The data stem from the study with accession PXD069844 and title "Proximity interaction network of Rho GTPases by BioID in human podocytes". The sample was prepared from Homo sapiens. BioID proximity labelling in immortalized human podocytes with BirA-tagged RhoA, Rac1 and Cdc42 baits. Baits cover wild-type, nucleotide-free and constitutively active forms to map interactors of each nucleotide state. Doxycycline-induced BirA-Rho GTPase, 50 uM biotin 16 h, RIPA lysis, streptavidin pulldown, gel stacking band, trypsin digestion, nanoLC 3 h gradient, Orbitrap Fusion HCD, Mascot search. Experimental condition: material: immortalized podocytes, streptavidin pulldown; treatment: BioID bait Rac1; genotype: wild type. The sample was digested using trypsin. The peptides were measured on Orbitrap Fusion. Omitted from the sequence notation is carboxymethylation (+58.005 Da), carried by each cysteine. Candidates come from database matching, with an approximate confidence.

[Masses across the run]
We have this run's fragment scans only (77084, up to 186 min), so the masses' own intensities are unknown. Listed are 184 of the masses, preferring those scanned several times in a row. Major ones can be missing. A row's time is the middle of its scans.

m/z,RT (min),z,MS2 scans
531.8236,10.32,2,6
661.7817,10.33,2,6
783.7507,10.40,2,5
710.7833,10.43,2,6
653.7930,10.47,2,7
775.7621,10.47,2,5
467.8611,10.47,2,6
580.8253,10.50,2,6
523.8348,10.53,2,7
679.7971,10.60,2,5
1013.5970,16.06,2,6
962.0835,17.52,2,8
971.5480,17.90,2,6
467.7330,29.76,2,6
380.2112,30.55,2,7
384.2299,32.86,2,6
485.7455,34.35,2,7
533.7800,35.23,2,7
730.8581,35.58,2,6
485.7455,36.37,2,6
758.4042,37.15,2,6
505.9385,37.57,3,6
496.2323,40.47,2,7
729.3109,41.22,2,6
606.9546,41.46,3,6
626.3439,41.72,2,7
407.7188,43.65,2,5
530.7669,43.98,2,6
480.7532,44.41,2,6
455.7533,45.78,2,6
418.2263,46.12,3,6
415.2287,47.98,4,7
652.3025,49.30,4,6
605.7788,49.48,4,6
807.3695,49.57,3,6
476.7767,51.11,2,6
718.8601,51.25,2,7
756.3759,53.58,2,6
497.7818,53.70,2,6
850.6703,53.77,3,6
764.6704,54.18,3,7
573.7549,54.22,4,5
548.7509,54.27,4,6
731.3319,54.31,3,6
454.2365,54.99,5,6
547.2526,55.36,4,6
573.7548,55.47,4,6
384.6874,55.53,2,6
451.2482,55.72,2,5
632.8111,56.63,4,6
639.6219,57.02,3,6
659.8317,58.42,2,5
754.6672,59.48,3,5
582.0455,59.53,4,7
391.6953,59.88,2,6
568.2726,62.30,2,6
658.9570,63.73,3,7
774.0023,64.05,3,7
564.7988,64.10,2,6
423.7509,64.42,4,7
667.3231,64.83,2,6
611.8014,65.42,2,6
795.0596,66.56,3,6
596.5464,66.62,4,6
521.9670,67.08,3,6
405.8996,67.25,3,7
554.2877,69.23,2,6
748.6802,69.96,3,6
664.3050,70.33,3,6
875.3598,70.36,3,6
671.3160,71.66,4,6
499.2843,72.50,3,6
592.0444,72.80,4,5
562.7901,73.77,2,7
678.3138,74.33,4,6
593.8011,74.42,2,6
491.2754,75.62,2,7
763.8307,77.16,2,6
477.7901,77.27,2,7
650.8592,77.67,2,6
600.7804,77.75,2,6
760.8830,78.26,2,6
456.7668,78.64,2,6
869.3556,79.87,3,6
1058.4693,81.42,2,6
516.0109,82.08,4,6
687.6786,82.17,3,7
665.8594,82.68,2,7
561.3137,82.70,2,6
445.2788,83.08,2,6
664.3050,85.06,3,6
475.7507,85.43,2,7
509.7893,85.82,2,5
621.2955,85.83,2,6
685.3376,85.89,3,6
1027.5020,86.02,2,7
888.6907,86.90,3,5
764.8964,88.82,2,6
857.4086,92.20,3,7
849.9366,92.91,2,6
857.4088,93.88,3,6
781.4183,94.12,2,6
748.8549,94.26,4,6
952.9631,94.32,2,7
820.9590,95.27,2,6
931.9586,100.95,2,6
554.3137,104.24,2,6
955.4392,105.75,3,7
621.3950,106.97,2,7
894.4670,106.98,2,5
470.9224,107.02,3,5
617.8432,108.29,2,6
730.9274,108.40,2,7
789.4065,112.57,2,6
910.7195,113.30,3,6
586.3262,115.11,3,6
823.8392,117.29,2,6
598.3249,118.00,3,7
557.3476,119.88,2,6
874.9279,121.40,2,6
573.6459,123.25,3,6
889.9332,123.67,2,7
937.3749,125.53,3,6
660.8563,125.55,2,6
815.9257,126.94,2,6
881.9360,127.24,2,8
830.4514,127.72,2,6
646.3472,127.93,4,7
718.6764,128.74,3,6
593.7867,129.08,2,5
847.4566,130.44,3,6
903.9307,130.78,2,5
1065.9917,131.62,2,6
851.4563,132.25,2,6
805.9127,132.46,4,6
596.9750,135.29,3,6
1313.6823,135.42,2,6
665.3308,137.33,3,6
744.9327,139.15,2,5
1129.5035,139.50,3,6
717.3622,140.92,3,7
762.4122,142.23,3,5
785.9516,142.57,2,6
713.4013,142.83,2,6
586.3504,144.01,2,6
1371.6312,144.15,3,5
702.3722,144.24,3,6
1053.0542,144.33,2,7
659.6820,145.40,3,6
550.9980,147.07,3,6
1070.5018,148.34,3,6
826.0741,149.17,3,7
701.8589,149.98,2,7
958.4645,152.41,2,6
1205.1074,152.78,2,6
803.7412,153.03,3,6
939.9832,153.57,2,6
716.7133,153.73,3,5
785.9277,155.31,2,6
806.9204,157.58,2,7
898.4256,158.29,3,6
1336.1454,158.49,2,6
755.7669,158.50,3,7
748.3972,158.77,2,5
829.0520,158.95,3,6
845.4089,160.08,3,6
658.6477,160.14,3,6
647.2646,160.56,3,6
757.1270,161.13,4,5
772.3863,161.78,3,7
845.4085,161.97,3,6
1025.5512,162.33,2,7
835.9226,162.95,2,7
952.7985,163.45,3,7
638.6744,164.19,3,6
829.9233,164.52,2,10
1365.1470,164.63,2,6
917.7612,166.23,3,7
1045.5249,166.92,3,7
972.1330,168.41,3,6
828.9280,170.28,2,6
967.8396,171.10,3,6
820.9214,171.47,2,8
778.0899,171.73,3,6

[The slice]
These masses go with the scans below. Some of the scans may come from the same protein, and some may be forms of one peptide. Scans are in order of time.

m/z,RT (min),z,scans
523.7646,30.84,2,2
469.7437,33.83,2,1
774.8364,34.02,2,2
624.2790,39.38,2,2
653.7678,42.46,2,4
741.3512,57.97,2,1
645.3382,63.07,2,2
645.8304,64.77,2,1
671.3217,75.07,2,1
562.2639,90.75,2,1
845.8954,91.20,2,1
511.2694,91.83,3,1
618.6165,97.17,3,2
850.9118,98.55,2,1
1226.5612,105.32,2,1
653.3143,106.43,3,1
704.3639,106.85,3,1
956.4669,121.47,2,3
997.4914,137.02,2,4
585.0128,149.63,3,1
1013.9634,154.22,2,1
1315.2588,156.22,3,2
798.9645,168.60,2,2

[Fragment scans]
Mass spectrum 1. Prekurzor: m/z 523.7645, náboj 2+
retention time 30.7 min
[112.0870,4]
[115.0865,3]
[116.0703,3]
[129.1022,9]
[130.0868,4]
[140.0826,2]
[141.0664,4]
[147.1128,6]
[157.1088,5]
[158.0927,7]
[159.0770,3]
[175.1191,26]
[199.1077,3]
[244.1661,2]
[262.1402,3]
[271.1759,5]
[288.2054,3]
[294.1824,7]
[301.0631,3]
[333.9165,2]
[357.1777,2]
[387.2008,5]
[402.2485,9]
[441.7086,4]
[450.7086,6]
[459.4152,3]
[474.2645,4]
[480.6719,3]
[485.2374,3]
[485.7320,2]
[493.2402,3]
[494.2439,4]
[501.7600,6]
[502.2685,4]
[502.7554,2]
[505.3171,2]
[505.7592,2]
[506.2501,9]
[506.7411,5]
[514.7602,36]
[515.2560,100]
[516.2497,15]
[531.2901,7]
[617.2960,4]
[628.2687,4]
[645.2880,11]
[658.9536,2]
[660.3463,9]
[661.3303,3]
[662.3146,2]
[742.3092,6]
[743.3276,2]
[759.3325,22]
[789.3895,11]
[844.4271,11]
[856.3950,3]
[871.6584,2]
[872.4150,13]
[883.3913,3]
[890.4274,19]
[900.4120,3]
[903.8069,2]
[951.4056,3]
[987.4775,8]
Potential peptides:
  RTEEENLR	99%
Peak annotations: parent-NH3^2 = 515.2560; parent-H2O^2 = 514.7602; y1 = 175.1191; b6 = 759.3325; y7 = 890.4274; b4 = 516.2497; b7 = 872.4150; b5 = 645.2880; a7 = 844.4271; y3 = 402.2485; y1-NH3 = 158.0927; y4 = 531.2901; b6-NH3 = 742.3092; y1-H2O = 157.1088; b3 = 387.2008; y2-NH3 = 271.1759; a5 = 617.2960; immonium R-NH3 = 112.0870; b5-NH3 = 628.2687; y2 = 288.2054; int. ENL = 357.1777

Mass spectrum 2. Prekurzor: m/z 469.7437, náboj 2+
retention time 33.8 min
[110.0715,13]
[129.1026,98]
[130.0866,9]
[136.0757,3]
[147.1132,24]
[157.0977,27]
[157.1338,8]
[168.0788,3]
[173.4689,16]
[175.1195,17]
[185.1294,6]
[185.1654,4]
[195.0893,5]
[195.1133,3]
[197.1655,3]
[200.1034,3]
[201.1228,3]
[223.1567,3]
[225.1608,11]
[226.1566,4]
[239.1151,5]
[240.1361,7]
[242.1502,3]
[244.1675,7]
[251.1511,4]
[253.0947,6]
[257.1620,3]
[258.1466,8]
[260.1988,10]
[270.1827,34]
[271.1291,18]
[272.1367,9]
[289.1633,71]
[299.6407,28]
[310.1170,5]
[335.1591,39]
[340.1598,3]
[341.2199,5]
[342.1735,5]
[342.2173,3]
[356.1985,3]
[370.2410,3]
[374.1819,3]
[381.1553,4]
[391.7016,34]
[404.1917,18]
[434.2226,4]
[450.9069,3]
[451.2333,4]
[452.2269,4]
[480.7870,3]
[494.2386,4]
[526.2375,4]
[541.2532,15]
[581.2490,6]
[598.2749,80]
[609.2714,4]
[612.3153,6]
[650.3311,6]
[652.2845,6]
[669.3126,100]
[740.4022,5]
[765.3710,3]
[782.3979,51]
Potential peptides:
  GVLAGHDNR	99%
Peak annotations: y6 = 669.3126; a2 = 129.1026; y5 = 598.2749; y2 = 289.1633; y7 = 782.3979; y6^2 = 335.1591; b3 = 270.1827; y7^2 = 391.7016; y5^2 = 299.6407; b2 = 157.0977; y4^2 = 271.1291; y3 = 404.1917; y1 = 175.1195; y4 = 541.2532; immonium H = 110.0715; y2-NH3 = 272.1367; int. LA-CO = 157.1338; y6-NH3 = 652.2845; int. LA = 185.1294; int. HD = 253.0947; y5-NH3 = 581.2490; b7 = 650.3311; b4 = 341.2199; int. GH = 195.0893; int. GHD = 310.1170; int. AGHD = 381.1553; int. LAG = 242.1502; y7-NH3 = 765.3710; b8-NH3^2 = 374.1819

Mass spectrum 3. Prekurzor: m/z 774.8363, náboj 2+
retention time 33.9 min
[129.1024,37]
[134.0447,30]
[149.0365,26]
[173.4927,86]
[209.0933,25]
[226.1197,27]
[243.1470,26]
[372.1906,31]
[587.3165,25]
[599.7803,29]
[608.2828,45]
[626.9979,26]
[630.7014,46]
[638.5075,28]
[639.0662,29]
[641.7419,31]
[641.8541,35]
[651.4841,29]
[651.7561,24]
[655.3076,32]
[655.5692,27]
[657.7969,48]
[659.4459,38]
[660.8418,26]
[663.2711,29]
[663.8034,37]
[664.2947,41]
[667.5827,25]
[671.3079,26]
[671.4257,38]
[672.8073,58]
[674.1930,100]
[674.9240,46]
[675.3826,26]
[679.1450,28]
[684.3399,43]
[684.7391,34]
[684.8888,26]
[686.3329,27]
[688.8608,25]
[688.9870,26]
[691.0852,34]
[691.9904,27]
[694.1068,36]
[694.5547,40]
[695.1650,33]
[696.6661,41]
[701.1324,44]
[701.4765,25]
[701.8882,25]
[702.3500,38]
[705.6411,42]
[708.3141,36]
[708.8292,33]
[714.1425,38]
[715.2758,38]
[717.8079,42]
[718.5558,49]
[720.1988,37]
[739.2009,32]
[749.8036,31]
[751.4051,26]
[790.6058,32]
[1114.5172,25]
Potential peptides:
  NKESKDPADETEAD	99%
Peak annotations: b12^2 = 672.8073; b11^2 = 608.2828; b6-H2O = 684.3399; y13^2 = 717.8079; b12-NH3^2 = 664.2947; b6 = 702.3500; b12-H2O^2 = 663.8034; b13^2 = 708.3141; y13-H2O^2 = 708.8292; b3 = 372.1906; y1 = 134.0447; b11-NH3^2 = 599.7803; b2-NH3 = 226.1197; b2 = 243.1470; b5 = 587.3165; b10 = 1114.5172

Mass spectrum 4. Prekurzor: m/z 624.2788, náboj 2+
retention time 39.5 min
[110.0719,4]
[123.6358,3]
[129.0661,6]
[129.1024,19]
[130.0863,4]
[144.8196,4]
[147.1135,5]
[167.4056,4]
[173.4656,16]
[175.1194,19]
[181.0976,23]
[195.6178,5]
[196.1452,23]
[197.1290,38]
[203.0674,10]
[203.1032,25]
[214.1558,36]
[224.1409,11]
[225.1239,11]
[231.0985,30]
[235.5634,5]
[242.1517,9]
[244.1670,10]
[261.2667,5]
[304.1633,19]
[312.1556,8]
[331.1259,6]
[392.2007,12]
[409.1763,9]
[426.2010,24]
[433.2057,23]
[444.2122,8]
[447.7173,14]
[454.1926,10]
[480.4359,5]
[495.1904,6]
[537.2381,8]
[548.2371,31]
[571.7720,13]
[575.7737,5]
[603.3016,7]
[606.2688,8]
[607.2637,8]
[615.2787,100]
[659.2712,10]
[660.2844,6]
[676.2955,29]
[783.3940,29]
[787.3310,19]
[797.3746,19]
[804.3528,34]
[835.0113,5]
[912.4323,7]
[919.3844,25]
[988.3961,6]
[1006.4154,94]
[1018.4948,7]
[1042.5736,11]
Potential peptides:
  QLSDQQDEER	99%
Peak annotations: parent-H2O^2 = 615.2787; y8 = 1006.4154; a2 = 214.1558; y6 = 804.3528; y4 = 548.2371; y5 = 676.2955; y7 = 919.3844; b4-H2O = 426.2010; y3 = 433.2057; y6-NH3 = 787.3310; y1 = 175.1194; y2 = 304.1633; b2-NH3 = 225.1239; b2-H2O = 224.1409; int. SD = 203.0674; y5-NH3 = 659.2712; b2 = 242.1517; b4 = 444.2122; b3-NH3 = 312.1556; int. SDQ = 331.1259; y8-H2O = 988.3961

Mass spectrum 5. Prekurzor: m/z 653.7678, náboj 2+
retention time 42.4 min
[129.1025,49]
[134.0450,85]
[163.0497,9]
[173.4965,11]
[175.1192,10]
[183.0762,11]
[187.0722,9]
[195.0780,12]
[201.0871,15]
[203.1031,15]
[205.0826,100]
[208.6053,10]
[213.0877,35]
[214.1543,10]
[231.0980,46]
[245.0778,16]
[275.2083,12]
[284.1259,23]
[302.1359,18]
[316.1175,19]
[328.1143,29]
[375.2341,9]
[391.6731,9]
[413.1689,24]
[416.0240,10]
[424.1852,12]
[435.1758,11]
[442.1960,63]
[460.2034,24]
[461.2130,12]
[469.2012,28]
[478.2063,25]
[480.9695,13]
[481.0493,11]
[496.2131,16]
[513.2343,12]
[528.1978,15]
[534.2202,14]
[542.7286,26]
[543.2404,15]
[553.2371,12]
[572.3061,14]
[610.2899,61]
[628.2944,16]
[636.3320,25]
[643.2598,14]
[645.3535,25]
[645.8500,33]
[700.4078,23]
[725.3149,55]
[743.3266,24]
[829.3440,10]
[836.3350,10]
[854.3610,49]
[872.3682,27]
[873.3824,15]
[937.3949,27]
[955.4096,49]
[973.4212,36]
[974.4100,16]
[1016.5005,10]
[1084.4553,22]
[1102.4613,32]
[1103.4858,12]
Relative to scan 3, this peptide measures about 242.14 Da lighter. Shared peaks include that scan's y1. Shifted by that mass: scan 3's b6 to 460.2034 (b4 here), b10 to 872.3682 (b8 here).
Potential peptides:
  ESKDPADETEAD	99%
Peak annotations: y2 = 205.0826; y1 = 134.0450; b4-H2O = 442.1960; b6-H2O = 610.2899; b7-H2O = 725.3149; b9-H2O = 955.4096; b8-H2O = 854.3610; int. ET = 231.0980; b9 = 973.4212; int. DP = 213.0877; b10 = 1102.4613; b8 = 872.3682; b10-H2O^2 = 542.7286; b9-H2O^2 = 478.2063; b7 = 743.3266; int. PADE = 413.1689; b4 = 460.2034; int. DPA = 284.1259; b10-H2O = 1084.4553; y3-H2O = 316.1175; int. TEA = 302.1359; b6 = 628.2944; int. DE = 245.0778; int. ET-CO = 203.1031; int. EA = 201.0871; int. PADETE = 643.2598; y4 = 435.1758; int. EA-H2O = 183.0762; y2-H2O = 187.0722

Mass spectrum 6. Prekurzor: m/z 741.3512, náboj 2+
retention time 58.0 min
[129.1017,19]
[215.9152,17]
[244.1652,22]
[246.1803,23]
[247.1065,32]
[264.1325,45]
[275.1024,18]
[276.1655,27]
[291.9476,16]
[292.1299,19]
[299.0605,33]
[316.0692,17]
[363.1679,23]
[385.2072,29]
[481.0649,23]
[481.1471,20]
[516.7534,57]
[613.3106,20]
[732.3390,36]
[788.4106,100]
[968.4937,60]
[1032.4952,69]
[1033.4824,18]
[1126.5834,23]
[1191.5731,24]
Potential peptides:
  QYASPM(ox)PTQTDVK	90%
Peak annotations: y7 = 788.4106; y9 = 1032.4952; y9^2 = 516.7534; a2 = 264.1325; parent-H2O^2 = 732.3390; b3 = 363.1679; y2 = 246.1803; y1-H2O = 129.1017; b2 = 292.1299; b2-NH3 = 275.1024

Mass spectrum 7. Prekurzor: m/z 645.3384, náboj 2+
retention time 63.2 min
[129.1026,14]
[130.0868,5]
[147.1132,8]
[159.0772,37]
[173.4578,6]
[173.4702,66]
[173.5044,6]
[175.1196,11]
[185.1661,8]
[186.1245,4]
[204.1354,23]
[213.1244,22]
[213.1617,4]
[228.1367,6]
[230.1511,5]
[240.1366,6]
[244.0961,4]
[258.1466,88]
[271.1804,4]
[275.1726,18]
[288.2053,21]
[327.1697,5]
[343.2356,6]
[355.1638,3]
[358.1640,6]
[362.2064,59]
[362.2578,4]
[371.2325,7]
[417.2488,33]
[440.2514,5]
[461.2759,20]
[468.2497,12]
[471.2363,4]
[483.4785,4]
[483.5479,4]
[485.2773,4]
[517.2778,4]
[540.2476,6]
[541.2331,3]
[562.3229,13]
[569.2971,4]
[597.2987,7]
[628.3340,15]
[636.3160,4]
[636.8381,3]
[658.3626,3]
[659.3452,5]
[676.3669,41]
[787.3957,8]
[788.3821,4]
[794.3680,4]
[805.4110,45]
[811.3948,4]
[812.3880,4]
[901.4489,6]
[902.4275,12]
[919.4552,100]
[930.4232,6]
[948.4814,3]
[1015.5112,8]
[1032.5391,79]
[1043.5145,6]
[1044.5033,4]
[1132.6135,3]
Potential peptides:
  TGVLNENTVSAGK	99%
Peak annotations: y9 = 919.4552; b3 = 258.1466; y10 = 1032.5391; y4 = 362.2064; y8 = 805.4110; y7 = 676.3669; b2 = 159.0772; y2 = 204.1354; y5 = 461.2759; y3 = 275.1726; y1-H2O = 129.1026; y6 = 562.3229; b5-NH3 = 468.2497; y9-NH3 = 902.4275; int. VL-CO = 185.1661; b10 = 1015.5112; y1 = 147.1132; y8-H2O = 787.3957; b4 = 371.2325; y9-H2O = 901.4489; b3-H2O = 240.1366; int. LN = 228.1367; a4 = 343.2356; y7-NH3 = 659.3452; a3 = 230.1511; y1-NH3 = 130.0868; y2-H2O = 186.1245; int. VL = 213.1617; b8-H2O = 811.3948; b5 = 485.2773; y8-NH3 = 788.3821; b8-NH3 = 812.3880; int. NE = 244.0961; y7-H2O = 658.3626

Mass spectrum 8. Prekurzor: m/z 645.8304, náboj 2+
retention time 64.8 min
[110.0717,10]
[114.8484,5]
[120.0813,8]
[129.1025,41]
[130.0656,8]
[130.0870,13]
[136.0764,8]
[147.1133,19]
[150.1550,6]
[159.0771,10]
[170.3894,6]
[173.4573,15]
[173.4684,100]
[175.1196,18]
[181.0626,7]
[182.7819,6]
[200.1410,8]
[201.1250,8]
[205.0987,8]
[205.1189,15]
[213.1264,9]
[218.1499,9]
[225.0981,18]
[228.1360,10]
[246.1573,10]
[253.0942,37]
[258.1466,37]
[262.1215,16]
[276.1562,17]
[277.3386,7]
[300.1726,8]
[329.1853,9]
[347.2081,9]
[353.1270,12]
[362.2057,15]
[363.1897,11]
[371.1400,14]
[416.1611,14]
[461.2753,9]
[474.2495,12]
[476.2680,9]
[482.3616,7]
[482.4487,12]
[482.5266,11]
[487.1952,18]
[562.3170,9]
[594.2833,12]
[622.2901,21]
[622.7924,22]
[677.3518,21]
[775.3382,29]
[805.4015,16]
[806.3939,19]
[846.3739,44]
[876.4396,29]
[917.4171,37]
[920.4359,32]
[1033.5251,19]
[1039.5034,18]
Relative to scan 7, this peptide measures about 0.98 Da heavier. The peaks in common include that scan's b2, b3, y1, y4, y5 and y6. Moved by the same mass: scan 7's y7 to 677.3518, y8 to 806.3939, y9 to 920.4359, y10 to 1033.5251.
Potential peptides:
  TGVLNEN(deam)TVSAGK	95%
Peak annotations: y1-H2O = 129.1025; b3 = 258.1466; y9 = 920.4359; y7 = 677.3518; y1 = 147.1133; y8 = 806.3939; y10 = 1033.5251; y4 = 362.2057; y1-NH3 = 130.0870; b2 = 159.0771; y5 = 461.2753; y6 = 562.3170

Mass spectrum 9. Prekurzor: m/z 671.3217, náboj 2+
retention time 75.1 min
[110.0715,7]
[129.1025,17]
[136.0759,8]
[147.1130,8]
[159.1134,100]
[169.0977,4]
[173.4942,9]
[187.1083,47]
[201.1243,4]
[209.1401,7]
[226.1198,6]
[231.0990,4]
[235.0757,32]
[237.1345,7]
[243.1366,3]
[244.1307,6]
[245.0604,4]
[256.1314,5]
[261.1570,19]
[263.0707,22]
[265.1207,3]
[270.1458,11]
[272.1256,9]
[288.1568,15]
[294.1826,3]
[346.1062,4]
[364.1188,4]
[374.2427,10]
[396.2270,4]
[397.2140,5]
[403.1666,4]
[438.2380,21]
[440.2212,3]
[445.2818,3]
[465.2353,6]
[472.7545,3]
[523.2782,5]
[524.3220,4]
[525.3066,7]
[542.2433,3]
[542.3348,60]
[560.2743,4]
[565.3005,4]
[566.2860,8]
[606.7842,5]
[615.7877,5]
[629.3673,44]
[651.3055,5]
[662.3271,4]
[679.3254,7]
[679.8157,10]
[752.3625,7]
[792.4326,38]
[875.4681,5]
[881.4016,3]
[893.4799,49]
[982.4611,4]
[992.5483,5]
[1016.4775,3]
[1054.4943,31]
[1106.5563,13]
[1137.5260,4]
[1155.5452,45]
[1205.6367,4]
Potential peptides:
  SVTCTYSPALNK	99%
Peak annotations: a2 = 159.1134; y5 = 542.3348; y8 = 893.4799; b2 = 187.1083; y10 = 1155.5452; y6 = 629.3673; y7 = 792.4326; int. TC-CO = 235.0757; y9 = 1054.4943; int. TC = 263.0707; y8-H2O^2 = 438.2380; y2 = 261.1570; y1-H2O = 129.1025; b3 = 288.1568; b3-H2O = 270.1458; y3 = 374.2427; y1 = 147.1130; immonium Y = 136.0759; y5-NH3 = 525.3066; y2-NH3 = 244.1307; y8-H2O = 875.4681; int. SPA = 256.1314; int. PALN = 396.2270; int. TC-H2O = 245.0604; parent-H2O^2 = 662.3271; b2-H2O = 169.0977; int. TCT = 364.1188; y10-H2O = 1137.5260; int. VT = 201.1243; y4 = 445.2818; int. TY = 265.1207

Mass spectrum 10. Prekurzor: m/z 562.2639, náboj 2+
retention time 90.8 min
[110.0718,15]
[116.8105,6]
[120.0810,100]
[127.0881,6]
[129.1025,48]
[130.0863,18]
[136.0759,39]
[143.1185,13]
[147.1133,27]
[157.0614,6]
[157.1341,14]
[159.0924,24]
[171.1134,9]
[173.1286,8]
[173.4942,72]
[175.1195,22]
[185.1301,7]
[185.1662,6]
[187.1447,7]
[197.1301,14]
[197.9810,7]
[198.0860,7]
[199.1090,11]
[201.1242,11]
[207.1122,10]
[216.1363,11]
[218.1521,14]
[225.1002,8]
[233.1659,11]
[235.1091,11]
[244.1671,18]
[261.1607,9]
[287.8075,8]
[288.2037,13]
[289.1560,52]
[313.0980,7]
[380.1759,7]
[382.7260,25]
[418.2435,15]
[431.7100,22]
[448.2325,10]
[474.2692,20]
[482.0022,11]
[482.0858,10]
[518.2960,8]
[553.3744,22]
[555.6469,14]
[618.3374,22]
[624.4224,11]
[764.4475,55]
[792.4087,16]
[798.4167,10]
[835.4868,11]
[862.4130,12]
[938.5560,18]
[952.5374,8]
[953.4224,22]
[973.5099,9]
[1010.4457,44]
Potential peptides:
  IGCGNFGELR	99%
Peak annotations: immonium F = 120.0810; y9 = 1010.4457; y1 = 175.1195; y8 = 953.4224; y4 = 474.2692; y7 = 792.4087; y2 = 288.2037; a2 = 143.1185; b2 = 171.1134

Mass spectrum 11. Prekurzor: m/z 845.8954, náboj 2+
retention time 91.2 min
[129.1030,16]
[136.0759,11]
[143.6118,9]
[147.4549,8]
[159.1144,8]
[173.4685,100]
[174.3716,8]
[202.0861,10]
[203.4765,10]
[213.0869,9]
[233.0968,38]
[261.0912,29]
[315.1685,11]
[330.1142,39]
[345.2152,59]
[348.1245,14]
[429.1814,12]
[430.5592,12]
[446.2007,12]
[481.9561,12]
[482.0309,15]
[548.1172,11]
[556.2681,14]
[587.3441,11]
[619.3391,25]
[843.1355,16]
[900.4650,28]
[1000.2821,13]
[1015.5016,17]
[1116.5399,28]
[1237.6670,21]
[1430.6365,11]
Potential peptides:
  CVSVQTDPTDEIPTK	99%
Peak annotations: y3 = 345.2152; b3-H2O = 330.1142; a2 = 233.0968; b2 = 261.0912; y10 = 1116.5399; y8 = 900.4650; y9 = 1015.5016; y1-H2O = 129.1030; int. PTDEI = 556.2681; b3 = 348.1245; b4-H2O = 429.1814; y5 = 587.3441; int. SVQ = 315.1685; int. DP = 213.0869

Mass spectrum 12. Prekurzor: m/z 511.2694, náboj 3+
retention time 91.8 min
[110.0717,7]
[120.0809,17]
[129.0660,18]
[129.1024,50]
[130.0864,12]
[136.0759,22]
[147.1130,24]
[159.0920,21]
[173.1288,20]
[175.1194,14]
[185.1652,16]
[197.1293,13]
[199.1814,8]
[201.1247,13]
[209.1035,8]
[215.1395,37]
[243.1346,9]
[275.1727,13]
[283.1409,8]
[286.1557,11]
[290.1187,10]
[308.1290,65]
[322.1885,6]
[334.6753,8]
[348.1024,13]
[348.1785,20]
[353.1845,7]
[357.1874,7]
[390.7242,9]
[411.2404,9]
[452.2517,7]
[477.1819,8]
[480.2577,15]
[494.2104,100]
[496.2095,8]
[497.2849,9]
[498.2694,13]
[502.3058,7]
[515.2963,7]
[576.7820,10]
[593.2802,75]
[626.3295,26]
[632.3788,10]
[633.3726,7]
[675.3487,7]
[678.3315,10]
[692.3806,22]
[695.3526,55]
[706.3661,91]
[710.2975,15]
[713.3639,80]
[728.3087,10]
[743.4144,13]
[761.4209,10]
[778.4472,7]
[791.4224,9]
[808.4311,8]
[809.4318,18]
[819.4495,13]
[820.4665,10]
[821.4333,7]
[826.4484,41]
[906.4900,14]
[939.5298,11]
Potential peptides:
  KPNASQSLLVWCK	99%
Peak annotations: y3 = 494.2104; y5 = 706.3661; b7 = 713.3639; y4 = 593.2802; y2 = 308.1290; b7-H2O = 695.3526; y1-H2O = 129.1024; b8 = 826.4484; b6 = 626.3295; y1 = 147.1130; immonium W = 159.0920; b7-H2O^2 = 348.1785; int. SL-CO = 173.1288; b8-NH3 = 809.4318; b5-H2O = 480.2577; y7 = 906.4900; int. SL = 201.1247; int. WC = 348.1024; b5 = 498.2694; y6 = 819.4495; y1-NH3 = 130.0864; int. VW = 286.1557; b9 = 939.5298; y2-H2O = 290.1187; b4 = 411.2404; b8-H2O = 808.4311; y3-NH3 = 477.1819; int. PNA = 283.1409; b7^2 = 357.1874; b3-H2O = 322.1885

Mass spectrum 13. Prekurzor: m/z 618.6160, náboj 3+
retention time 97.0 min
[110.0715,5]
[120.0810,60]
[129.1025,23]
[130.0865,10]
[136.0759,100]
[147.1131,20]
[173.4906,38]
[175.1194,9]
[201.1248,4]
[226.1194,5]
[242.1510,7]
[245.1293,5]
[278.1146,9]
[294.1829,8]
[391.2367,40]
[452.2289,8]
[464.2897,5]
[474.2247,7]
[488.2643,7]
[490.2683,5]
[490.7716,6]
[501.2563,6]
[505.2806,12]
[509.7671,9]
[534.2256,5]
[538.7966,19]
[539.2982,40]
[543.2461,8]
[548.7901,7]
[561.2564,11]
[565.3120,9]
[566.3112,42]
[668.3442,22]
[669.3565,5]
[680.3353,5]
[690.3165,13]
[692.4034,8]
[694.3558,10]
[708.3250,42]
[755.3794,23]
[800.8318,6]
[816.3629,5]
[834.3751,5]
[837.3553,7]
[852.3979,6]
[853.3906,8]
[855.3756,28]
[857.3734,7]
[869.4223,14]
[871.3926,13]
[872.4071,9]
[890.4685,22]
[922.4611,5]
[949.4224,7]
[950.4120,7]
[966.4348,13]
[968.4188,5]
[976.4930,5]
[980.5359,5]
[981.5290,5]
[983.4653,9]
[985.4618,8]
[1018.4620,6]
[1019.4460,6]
Potential peptides:
  KTEDSFYNNSYNPFK	99%
Peak annotations: immonium Y = 136.0759; immonium F = 120.0810; b6 = 708.3250; y3 = 391.2367; y1-H2O = 129.1025; y6 = 755.3794; y5 = 668.3442; y1 = 147.1131; y7 = 869.4223; b7 = 871.3926; b6-H2O = 690.3165; y8-NH3 = 966.4348; y4 = 505.2806; b5 = 561.2564; y1-NH3 = 130.0865; y8 = 983.4653; int. YN = 278.1146; y2 = 294.1829; b5-H2O = 543.2461; b4 = 474.2247; y7-NH3 = 852.3979; int. PF = 245.1293
Probably mixed in: EDKDAQFYCELNYR, 3+, precursor 617.93. Ions: y1 = 175.1194; y3 = 452.2289; y4 = 565.3120; y5 = 694.3558; y6 = 855.3756

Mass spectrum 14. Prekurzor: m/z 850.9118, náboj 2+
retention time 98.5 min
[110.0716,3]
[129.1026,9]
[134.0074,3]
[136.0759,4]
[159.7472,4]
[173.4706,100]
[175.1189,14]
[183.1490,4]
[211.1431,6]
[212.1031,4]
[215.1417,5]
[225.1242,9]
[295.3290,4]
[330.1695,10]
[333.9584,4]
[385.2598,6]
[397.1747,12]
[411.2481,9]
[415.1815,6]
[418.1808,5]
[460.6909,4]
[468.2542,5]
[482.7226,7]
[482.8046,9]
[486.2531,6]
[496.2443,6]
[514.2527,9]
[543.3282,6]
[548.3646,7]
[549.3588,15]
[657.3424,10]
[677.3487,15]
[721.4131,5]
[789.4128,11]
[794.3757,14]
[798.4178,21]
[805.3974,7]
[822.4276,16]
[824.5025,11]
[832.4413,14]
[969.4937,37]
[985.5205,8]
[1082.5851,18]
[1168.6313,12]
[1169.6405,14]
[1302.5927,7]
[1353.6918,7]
Potential peptides:
  LPSTSDDCPAIGTPLR	99%
Peak annotations: y1 = 175.1189; y15^2 = 794.3757; y8 = 824.5025; y9 = 985.5205; y12 = 1302.5927; b2 = 211.1431; y3 = 385.2598; b5 = 486.2531; y5 = 543.3282; b5-H2O = 468.2542; a2 = 183.1490

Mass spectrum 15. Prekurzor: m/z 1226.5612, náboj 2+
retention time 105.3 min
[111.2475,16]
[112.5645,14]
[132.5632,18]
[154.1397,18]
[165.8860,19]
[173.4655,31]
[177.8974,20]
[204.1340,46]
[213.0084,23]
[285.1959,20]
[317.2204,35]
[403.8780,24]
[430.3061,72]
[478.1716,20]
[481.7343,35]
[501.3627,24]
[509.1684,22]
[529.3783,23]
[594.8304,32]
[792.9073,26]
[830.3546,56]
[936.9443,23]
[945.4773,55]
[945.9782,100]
Potential peptides:
  TSGSDDPGICSNTDSTQAQVLLGK	90%
Peak annotations: y18^2 iso1 = 945.9782; y4 = 430.3061; b9 = 830.3546; y18^2 = 945.4773; y2 = 204.1340; y3 = 317.2204; y5 = 529.3783; y18-NH3^2 = 936.9443

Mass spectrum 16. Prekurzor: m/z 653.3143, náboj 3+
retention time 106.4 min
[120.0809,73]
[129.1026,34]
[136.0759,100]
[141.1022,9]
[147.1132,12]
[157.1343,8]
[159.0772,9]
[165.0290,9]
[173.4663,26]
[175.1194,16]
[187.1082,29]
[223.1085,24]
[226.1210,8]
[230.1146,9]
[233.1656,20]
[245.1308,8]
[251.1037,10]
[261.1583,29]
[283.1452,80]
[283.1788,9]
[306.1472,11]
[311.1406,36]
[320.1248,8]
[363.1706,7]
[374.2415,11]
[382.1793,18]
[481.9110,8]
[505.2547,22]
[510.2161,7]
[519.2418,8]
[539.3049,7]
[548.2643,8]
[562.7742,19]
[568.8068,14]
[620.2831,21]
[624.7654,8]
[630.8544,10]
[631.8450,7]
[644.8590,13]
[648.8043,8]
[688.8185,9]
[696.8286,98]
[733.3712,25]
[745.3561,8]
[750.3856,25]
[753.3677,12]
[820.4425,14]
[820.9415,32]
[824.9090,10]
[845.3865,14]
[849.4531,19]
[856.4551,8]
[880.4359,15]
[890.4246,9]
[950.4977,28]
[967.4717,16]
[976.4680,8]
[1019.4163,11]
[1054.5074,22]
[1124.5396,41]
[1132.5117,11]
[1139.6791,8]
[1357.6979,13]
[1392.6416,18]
Potential peptides:
  FYAALPGQQHCYFLNK	99%
Peak annotations: immonium Y = 136.0759; y11^2 = 696.8286; a2 = 283.1452; immonium F = 120.0809; b2 = 311.1406; y1-H2O = 129.1026; y2 = 261.1583; y11 = 1392.6416; b3 = 382.1793; y6 = 845.3865; y1 = 147.1132; y12^2 = 753.3677; int. YAA = 306.1472; y3 = 374.2415; int. PGQQH = 548.2643

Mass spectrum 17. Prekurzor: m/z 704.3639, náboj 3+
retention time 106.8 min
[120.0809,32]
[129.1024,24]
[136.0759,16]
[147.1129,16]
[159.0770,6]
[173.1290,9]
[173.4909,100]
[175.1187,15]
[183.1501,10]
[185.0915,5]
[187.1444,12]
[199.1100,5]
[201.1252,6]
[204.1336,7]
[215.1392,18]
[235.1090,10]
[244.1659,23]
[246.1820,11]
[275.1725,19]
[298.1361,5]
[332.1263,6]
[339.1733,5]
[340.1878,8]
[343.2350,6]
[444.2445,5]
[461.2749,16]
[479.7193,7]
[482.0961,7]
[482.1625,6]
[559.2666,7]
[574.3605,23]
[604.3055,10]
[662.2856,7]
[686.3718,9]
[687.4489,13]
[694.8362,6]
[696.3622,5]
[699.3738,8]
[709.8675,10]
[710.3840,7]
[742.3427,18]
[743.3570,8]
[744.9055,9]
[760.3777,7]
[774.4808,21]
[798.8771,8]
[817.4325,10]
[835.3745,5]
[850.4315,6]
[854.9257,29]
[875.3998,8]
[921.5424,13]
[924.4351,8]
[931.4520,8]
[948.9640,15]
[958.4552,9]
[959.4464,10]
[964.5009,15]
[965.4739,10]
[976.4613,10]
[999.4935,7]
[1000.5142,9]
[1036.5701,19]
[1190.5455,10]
Potential peptides:
  FKGNNQADTVDFSIISVAGK	99%
Peak annotations: immonium F = 120.0809; y1-H2O = 129.1024; y6 = 574.3605; y8 = 774.4808; y3 = 275.1725; y10 = 1036.5701; y5 = 461.2749; y1 = 147.1129; y9 = 921.5424; y7 = 687.4489; b9 = 976.4613; b11 = 1190.5455; b9-H2O = 958.4552; b8 = 875.3998; b7-NH3 = 743.3570; y2 = 204.1336; b7 = 760.3777; b9-H2O^2 = 479.7193; y5-NH3 = 444.2445

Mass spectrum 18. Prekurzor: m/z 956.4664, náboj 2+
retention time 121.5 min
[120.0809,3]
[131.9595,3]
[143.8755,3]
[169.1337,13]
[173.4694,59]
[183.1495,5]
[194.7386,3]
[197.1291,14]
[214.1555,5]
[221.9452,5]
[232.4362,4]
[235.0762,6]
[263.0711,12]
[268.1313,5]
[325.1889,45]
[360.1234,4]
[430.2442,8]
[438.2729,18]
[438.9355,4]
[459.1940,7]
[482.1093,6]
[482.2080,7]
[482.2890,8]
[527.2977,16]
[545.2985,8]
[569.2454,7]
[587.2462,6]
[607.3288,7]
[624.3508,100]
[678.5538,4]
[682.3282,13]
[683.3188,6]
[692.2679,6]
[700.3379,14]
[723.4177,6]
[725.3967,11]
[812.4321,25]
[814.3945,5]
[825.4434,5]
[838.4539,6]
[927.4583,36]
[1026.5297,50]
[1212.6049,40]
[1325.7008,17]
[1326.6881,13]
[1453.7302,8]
Potential peptides:
  TCPVQLWVDSTPPPGTR	99%
Peak annotations: y6 = 624.3508; y10 = 1026.5297; int. PVQ = 325.1889; y11 = 1212.6049; y9 = 927.4583; y8 = 812.4321; int. PVQL = 438.2729; y12 = 1325.7008; y5 = 527.2977; b6 = 700.3379; int. PV = 197.1291; b6-H2O = 682.3282; int. PV-CO = 169.1337; b2 = 263.0711; y7 = 725.3967; y4 = 430.2442; y6-NH3 = 607.3288; b4 = 459.1940; b5-H2O = 569.2454; a2 = 235.0762; y15^2 = 825.4434; b3 = 360.1234

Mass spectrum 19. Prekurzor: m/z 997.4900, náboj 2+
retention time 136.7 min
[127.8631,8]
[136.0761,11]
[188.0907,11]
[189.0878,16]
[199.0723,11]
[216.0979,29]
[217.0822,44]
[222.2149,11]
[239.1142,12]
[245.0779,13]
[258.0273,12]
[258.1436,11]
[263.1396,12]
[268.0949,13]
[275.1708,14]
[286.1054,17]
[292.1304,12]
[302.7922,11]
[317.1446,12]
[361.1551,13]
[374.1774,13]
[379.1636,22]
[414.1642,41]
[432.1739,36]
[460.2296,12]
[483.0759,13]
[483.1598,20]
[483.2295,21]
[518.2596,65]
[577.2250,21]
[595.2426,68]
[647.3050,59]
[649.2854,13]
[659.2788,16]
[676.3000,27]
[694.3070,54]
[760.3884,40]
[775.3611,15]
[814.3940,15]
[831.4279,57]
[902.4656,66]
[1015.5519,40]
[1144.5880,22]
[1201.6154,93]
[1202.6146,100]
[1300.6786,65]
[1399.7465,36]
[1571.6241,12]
Potential peptides:
  DTSQYVVGELAALENEQK	99%
Peak annotations: y11 iso1 = 1202.6146; y11 = 1201.6154; b5 = 595.2426; y8 = 902.4656; y4 = 518.2596; y12 = 1300.6786; y5 = 647.3050; y7 = 831.4279; b6 = 694.3070; b2 = 217.0822; b4-H2O = 414.1642; y6 = 760.3884; y9 = 1015.5519; b4 = 432.1739; y13 = 1399.7465; int. SQ = 216.0979; b6-H2O = 676.3000; int. SQY = 379.1636; y10 = 1144.5880; b5-H2O = 577.2250; b3-H2O = 286.1054; a2 = 189.0878; y7-NH3 = 814.3940; b7-H2O = 775.3611; y2 = 275.1708; int. SQY-H2O = 361.1551; int. TSQ = 317.1446; int. QY = 292.1304; int. YV = 263.1396; immonium Y = 136.0761; b2-H2O = 199.0723; y2-NH3 = 258.1436

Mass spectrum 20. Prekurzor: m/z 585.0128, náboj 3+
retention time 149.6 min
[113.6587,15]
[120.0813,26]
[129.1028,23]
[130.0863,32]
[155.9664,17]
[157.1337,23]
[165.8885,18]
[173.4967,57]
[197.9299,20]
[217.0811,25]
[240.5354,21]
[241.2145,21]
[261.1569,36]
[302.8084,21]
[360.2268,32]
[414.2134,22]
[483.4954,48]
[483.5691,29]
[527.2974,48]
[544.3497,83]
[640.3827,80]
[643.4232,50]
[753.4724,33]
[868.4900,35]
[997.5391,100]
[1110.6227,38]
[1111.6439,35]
Potential peptides:
  REQLLLDELVALVNK	99%
Peak annotations: b8 = 997.5391; y5 = 544.3497; b5 = 640.3827; y6 = 643.4232; b4 = 527.2974; b9 = 1110.6227; y2 = 261.1569; b7 = 868.4900; b6 = 753.4724; y3 = 360.2268; y1-NH3 = 130.0863; y1-H2O = 129.1028; b3 = 414.2134

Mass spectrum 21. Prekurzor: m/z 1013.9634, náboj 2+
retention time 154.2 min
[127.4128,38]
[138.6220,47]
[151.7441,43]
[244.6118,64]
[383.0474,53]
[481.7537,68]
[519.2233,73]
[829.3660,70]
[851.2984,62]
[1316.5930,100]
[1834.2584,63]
Potential peptides:
  (pyro)-QLGSGDGIPQVYYFGPCGK	60%
Peak annotations: y11 = 1316.5930; y5 = 519.2233; y7 = 829.3660

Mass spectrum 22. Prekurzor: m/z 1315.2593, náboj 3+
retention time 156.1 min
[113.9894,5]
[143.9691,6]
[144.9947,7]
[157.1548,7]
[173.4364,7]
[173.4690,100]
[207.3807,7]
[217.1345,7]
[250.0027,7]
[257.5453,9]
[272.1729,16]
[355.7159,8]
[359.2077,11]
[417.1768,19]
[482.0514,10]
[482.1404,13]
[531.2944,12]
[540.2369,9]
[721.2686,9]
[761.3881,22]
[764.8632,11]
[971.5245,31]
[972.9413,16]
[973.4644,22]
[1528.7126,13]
Potential peptides:
  DLATVNSNPFDDPDAAELNPFGDPDSEEPITETASPR	60%
Peak annotations: y9 = 971.5245; y7 = 761.3881; int. PFGD = 417.1768; y18^2 = 972.9413; y2 = 272.1729; y14 = 1528.7126; y5 = 531.2944; y14^2 = 764.8632; y3 = 359.2077

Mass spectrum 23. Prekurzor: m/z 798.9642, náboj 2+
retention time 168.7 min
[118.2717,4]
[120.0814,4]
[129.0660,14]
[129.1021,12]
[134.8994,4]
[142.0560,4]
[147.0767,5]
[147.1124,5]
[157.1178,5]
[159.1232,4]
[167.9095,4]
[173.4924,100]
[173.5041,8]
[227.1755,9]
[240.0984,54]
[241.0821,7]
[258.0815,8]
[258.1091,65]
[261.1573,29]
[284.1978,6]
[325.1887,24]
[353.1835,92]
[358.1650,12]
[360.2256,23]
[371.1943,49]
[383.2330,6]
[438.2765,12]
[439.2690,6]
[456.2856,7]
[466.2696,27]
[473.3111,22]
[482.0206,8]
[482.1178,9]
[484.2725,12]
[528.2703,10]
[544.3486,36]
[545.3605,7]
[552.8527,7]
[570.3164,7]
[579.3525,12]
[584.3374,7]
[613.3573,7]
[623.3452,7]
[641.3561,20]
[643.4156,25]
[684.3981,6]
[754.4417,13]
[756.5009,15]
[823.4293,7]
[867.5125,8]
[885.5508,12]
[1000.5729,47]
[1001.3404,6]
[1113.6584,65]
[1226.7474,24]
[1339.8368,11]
Compared with scan 20, this peptide measures about 156.10 Da lighter. The peaks in common include that scan's y2, y3, y5 and y6. Shifted by that mass: that scan's b3 to 258.1091 (b2 here), b4 to 371.1943 (b3 here).
Potential peptides:
  EQLLLDELVALVNK	99%
Peak annotations: b3-H2O = 353.1835; b2 = 258.1091; y10 = 1113.6584; b2-H2O = 240.0984; b3 = 371.1943; y9 = 1000.5729; y5 = 544.3486; y2 = 261.1573; b4-H2O = 466.2696; y6 = 643.4156; y11 = 1226.7474; y3 = 360.2256; y4 = 473.3111; y7 = 756.5009; int. LDE = 358.1650; y8 = 885.5508; b5-H2O = 579.3525; y1-H2O = 129.1021; y12 = 1339.8368; int. LL = 227.1755; b7-H2O = 823.4293; b2-NH3 = 241.0821; y4-NH3 = 456.2856; int. LVA = 284.1978; y1 = 147.1124

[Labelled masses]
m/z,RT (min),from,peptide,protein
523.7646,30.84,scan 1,RTEEENLR,TP53
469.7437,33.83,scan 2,GVLAGHDNR,GNB1 (or a close relative)
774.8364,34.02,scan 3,NKESKDPADETEAD,STMN1
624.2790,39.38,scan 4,QLSDQQDEER,EHBP1
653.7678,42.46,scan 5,ESKDPADETEAD,STMN1
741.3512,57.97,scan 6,QYASPM(ox)PTQTDVK,EHBP1
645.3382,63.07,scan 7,TGVLNENTVSAGK,EHBP1
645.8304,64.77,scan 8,TGVLNEN(deam)TVSAGK,EHBP1
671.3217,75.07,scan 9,SVTCTYSPALNK,TP53
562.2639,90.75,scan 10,IGCGNFGELR,CSNK1G3 (or a close relative)
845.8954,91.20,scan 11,CVSVQTDPTDEIPTK,SON
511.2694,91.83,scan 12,KPNASQSLLVWCK,EHBP1
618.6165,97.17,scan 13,KTEDSFYNNSYNPFK,EHBP1
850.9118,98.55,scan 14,LPSTSDDCPAIGTPLR,MED1
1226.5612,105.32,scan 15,TSGSDDPGICSNTDSTQAQVLLGK,EHBP1
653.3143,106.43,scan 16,FYAALPGQQHCYFLNK,MED1
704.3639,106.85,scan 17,FKGNNQADTVDFSIISVAGK,MED1
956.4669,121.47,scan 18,TCPVQLWVDSTPPPGTR,TP53
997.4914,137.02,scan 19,DTSQYVVGELAALENEQK,EHBP1
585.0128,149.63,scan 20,REQLLLDELVALVNK,EHBP1
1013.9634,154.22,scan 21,(pyro)-QLGSGDGIPQVYYFGPCGK (uncertain),"CSNK1G3, if the peptide is right"
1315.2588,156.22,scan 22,DLATVNSNPFDDPDAAELNPFGDPDSEEPITETASPR (uncertain),"EHBP1, if the peptide is right"
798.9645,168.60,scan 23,EQLLLDELVALVNK,EHBP1

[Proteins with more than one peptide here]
- Scans 1, 9 and 18: 3 peptides of Cellular tumor antigen p53 (TP53, P04637). These scans cover residues 121-132, 140-156 and 283-290 of its 393 residues.
- Scans 3 and 5: 2 peptides of Stathmin (STMN1, P16949). These scans cover residues 136-149 of its 149 residues.
- Scans 4, 6, 7, 8, 12, 13, 15, 19, 20 and 23: 9 peptides of EH domain-binding protein 1 (EHBP1, Q8NDI1). These scans cover residues 123-135, 298-312, 411-423, 442-454, 663-686, 852-861, 1069-1086 and 1174-1188 of its 1231 residues. Scan 22 may belong here too.
- Scans 14, 16 and 17: 3 peptides of Mediator of RNA polymerase II transcription subunit 1 (MED1, Q15648). These scans cover residues 363-378, 793-808 and 920-939 of its 1581 residues.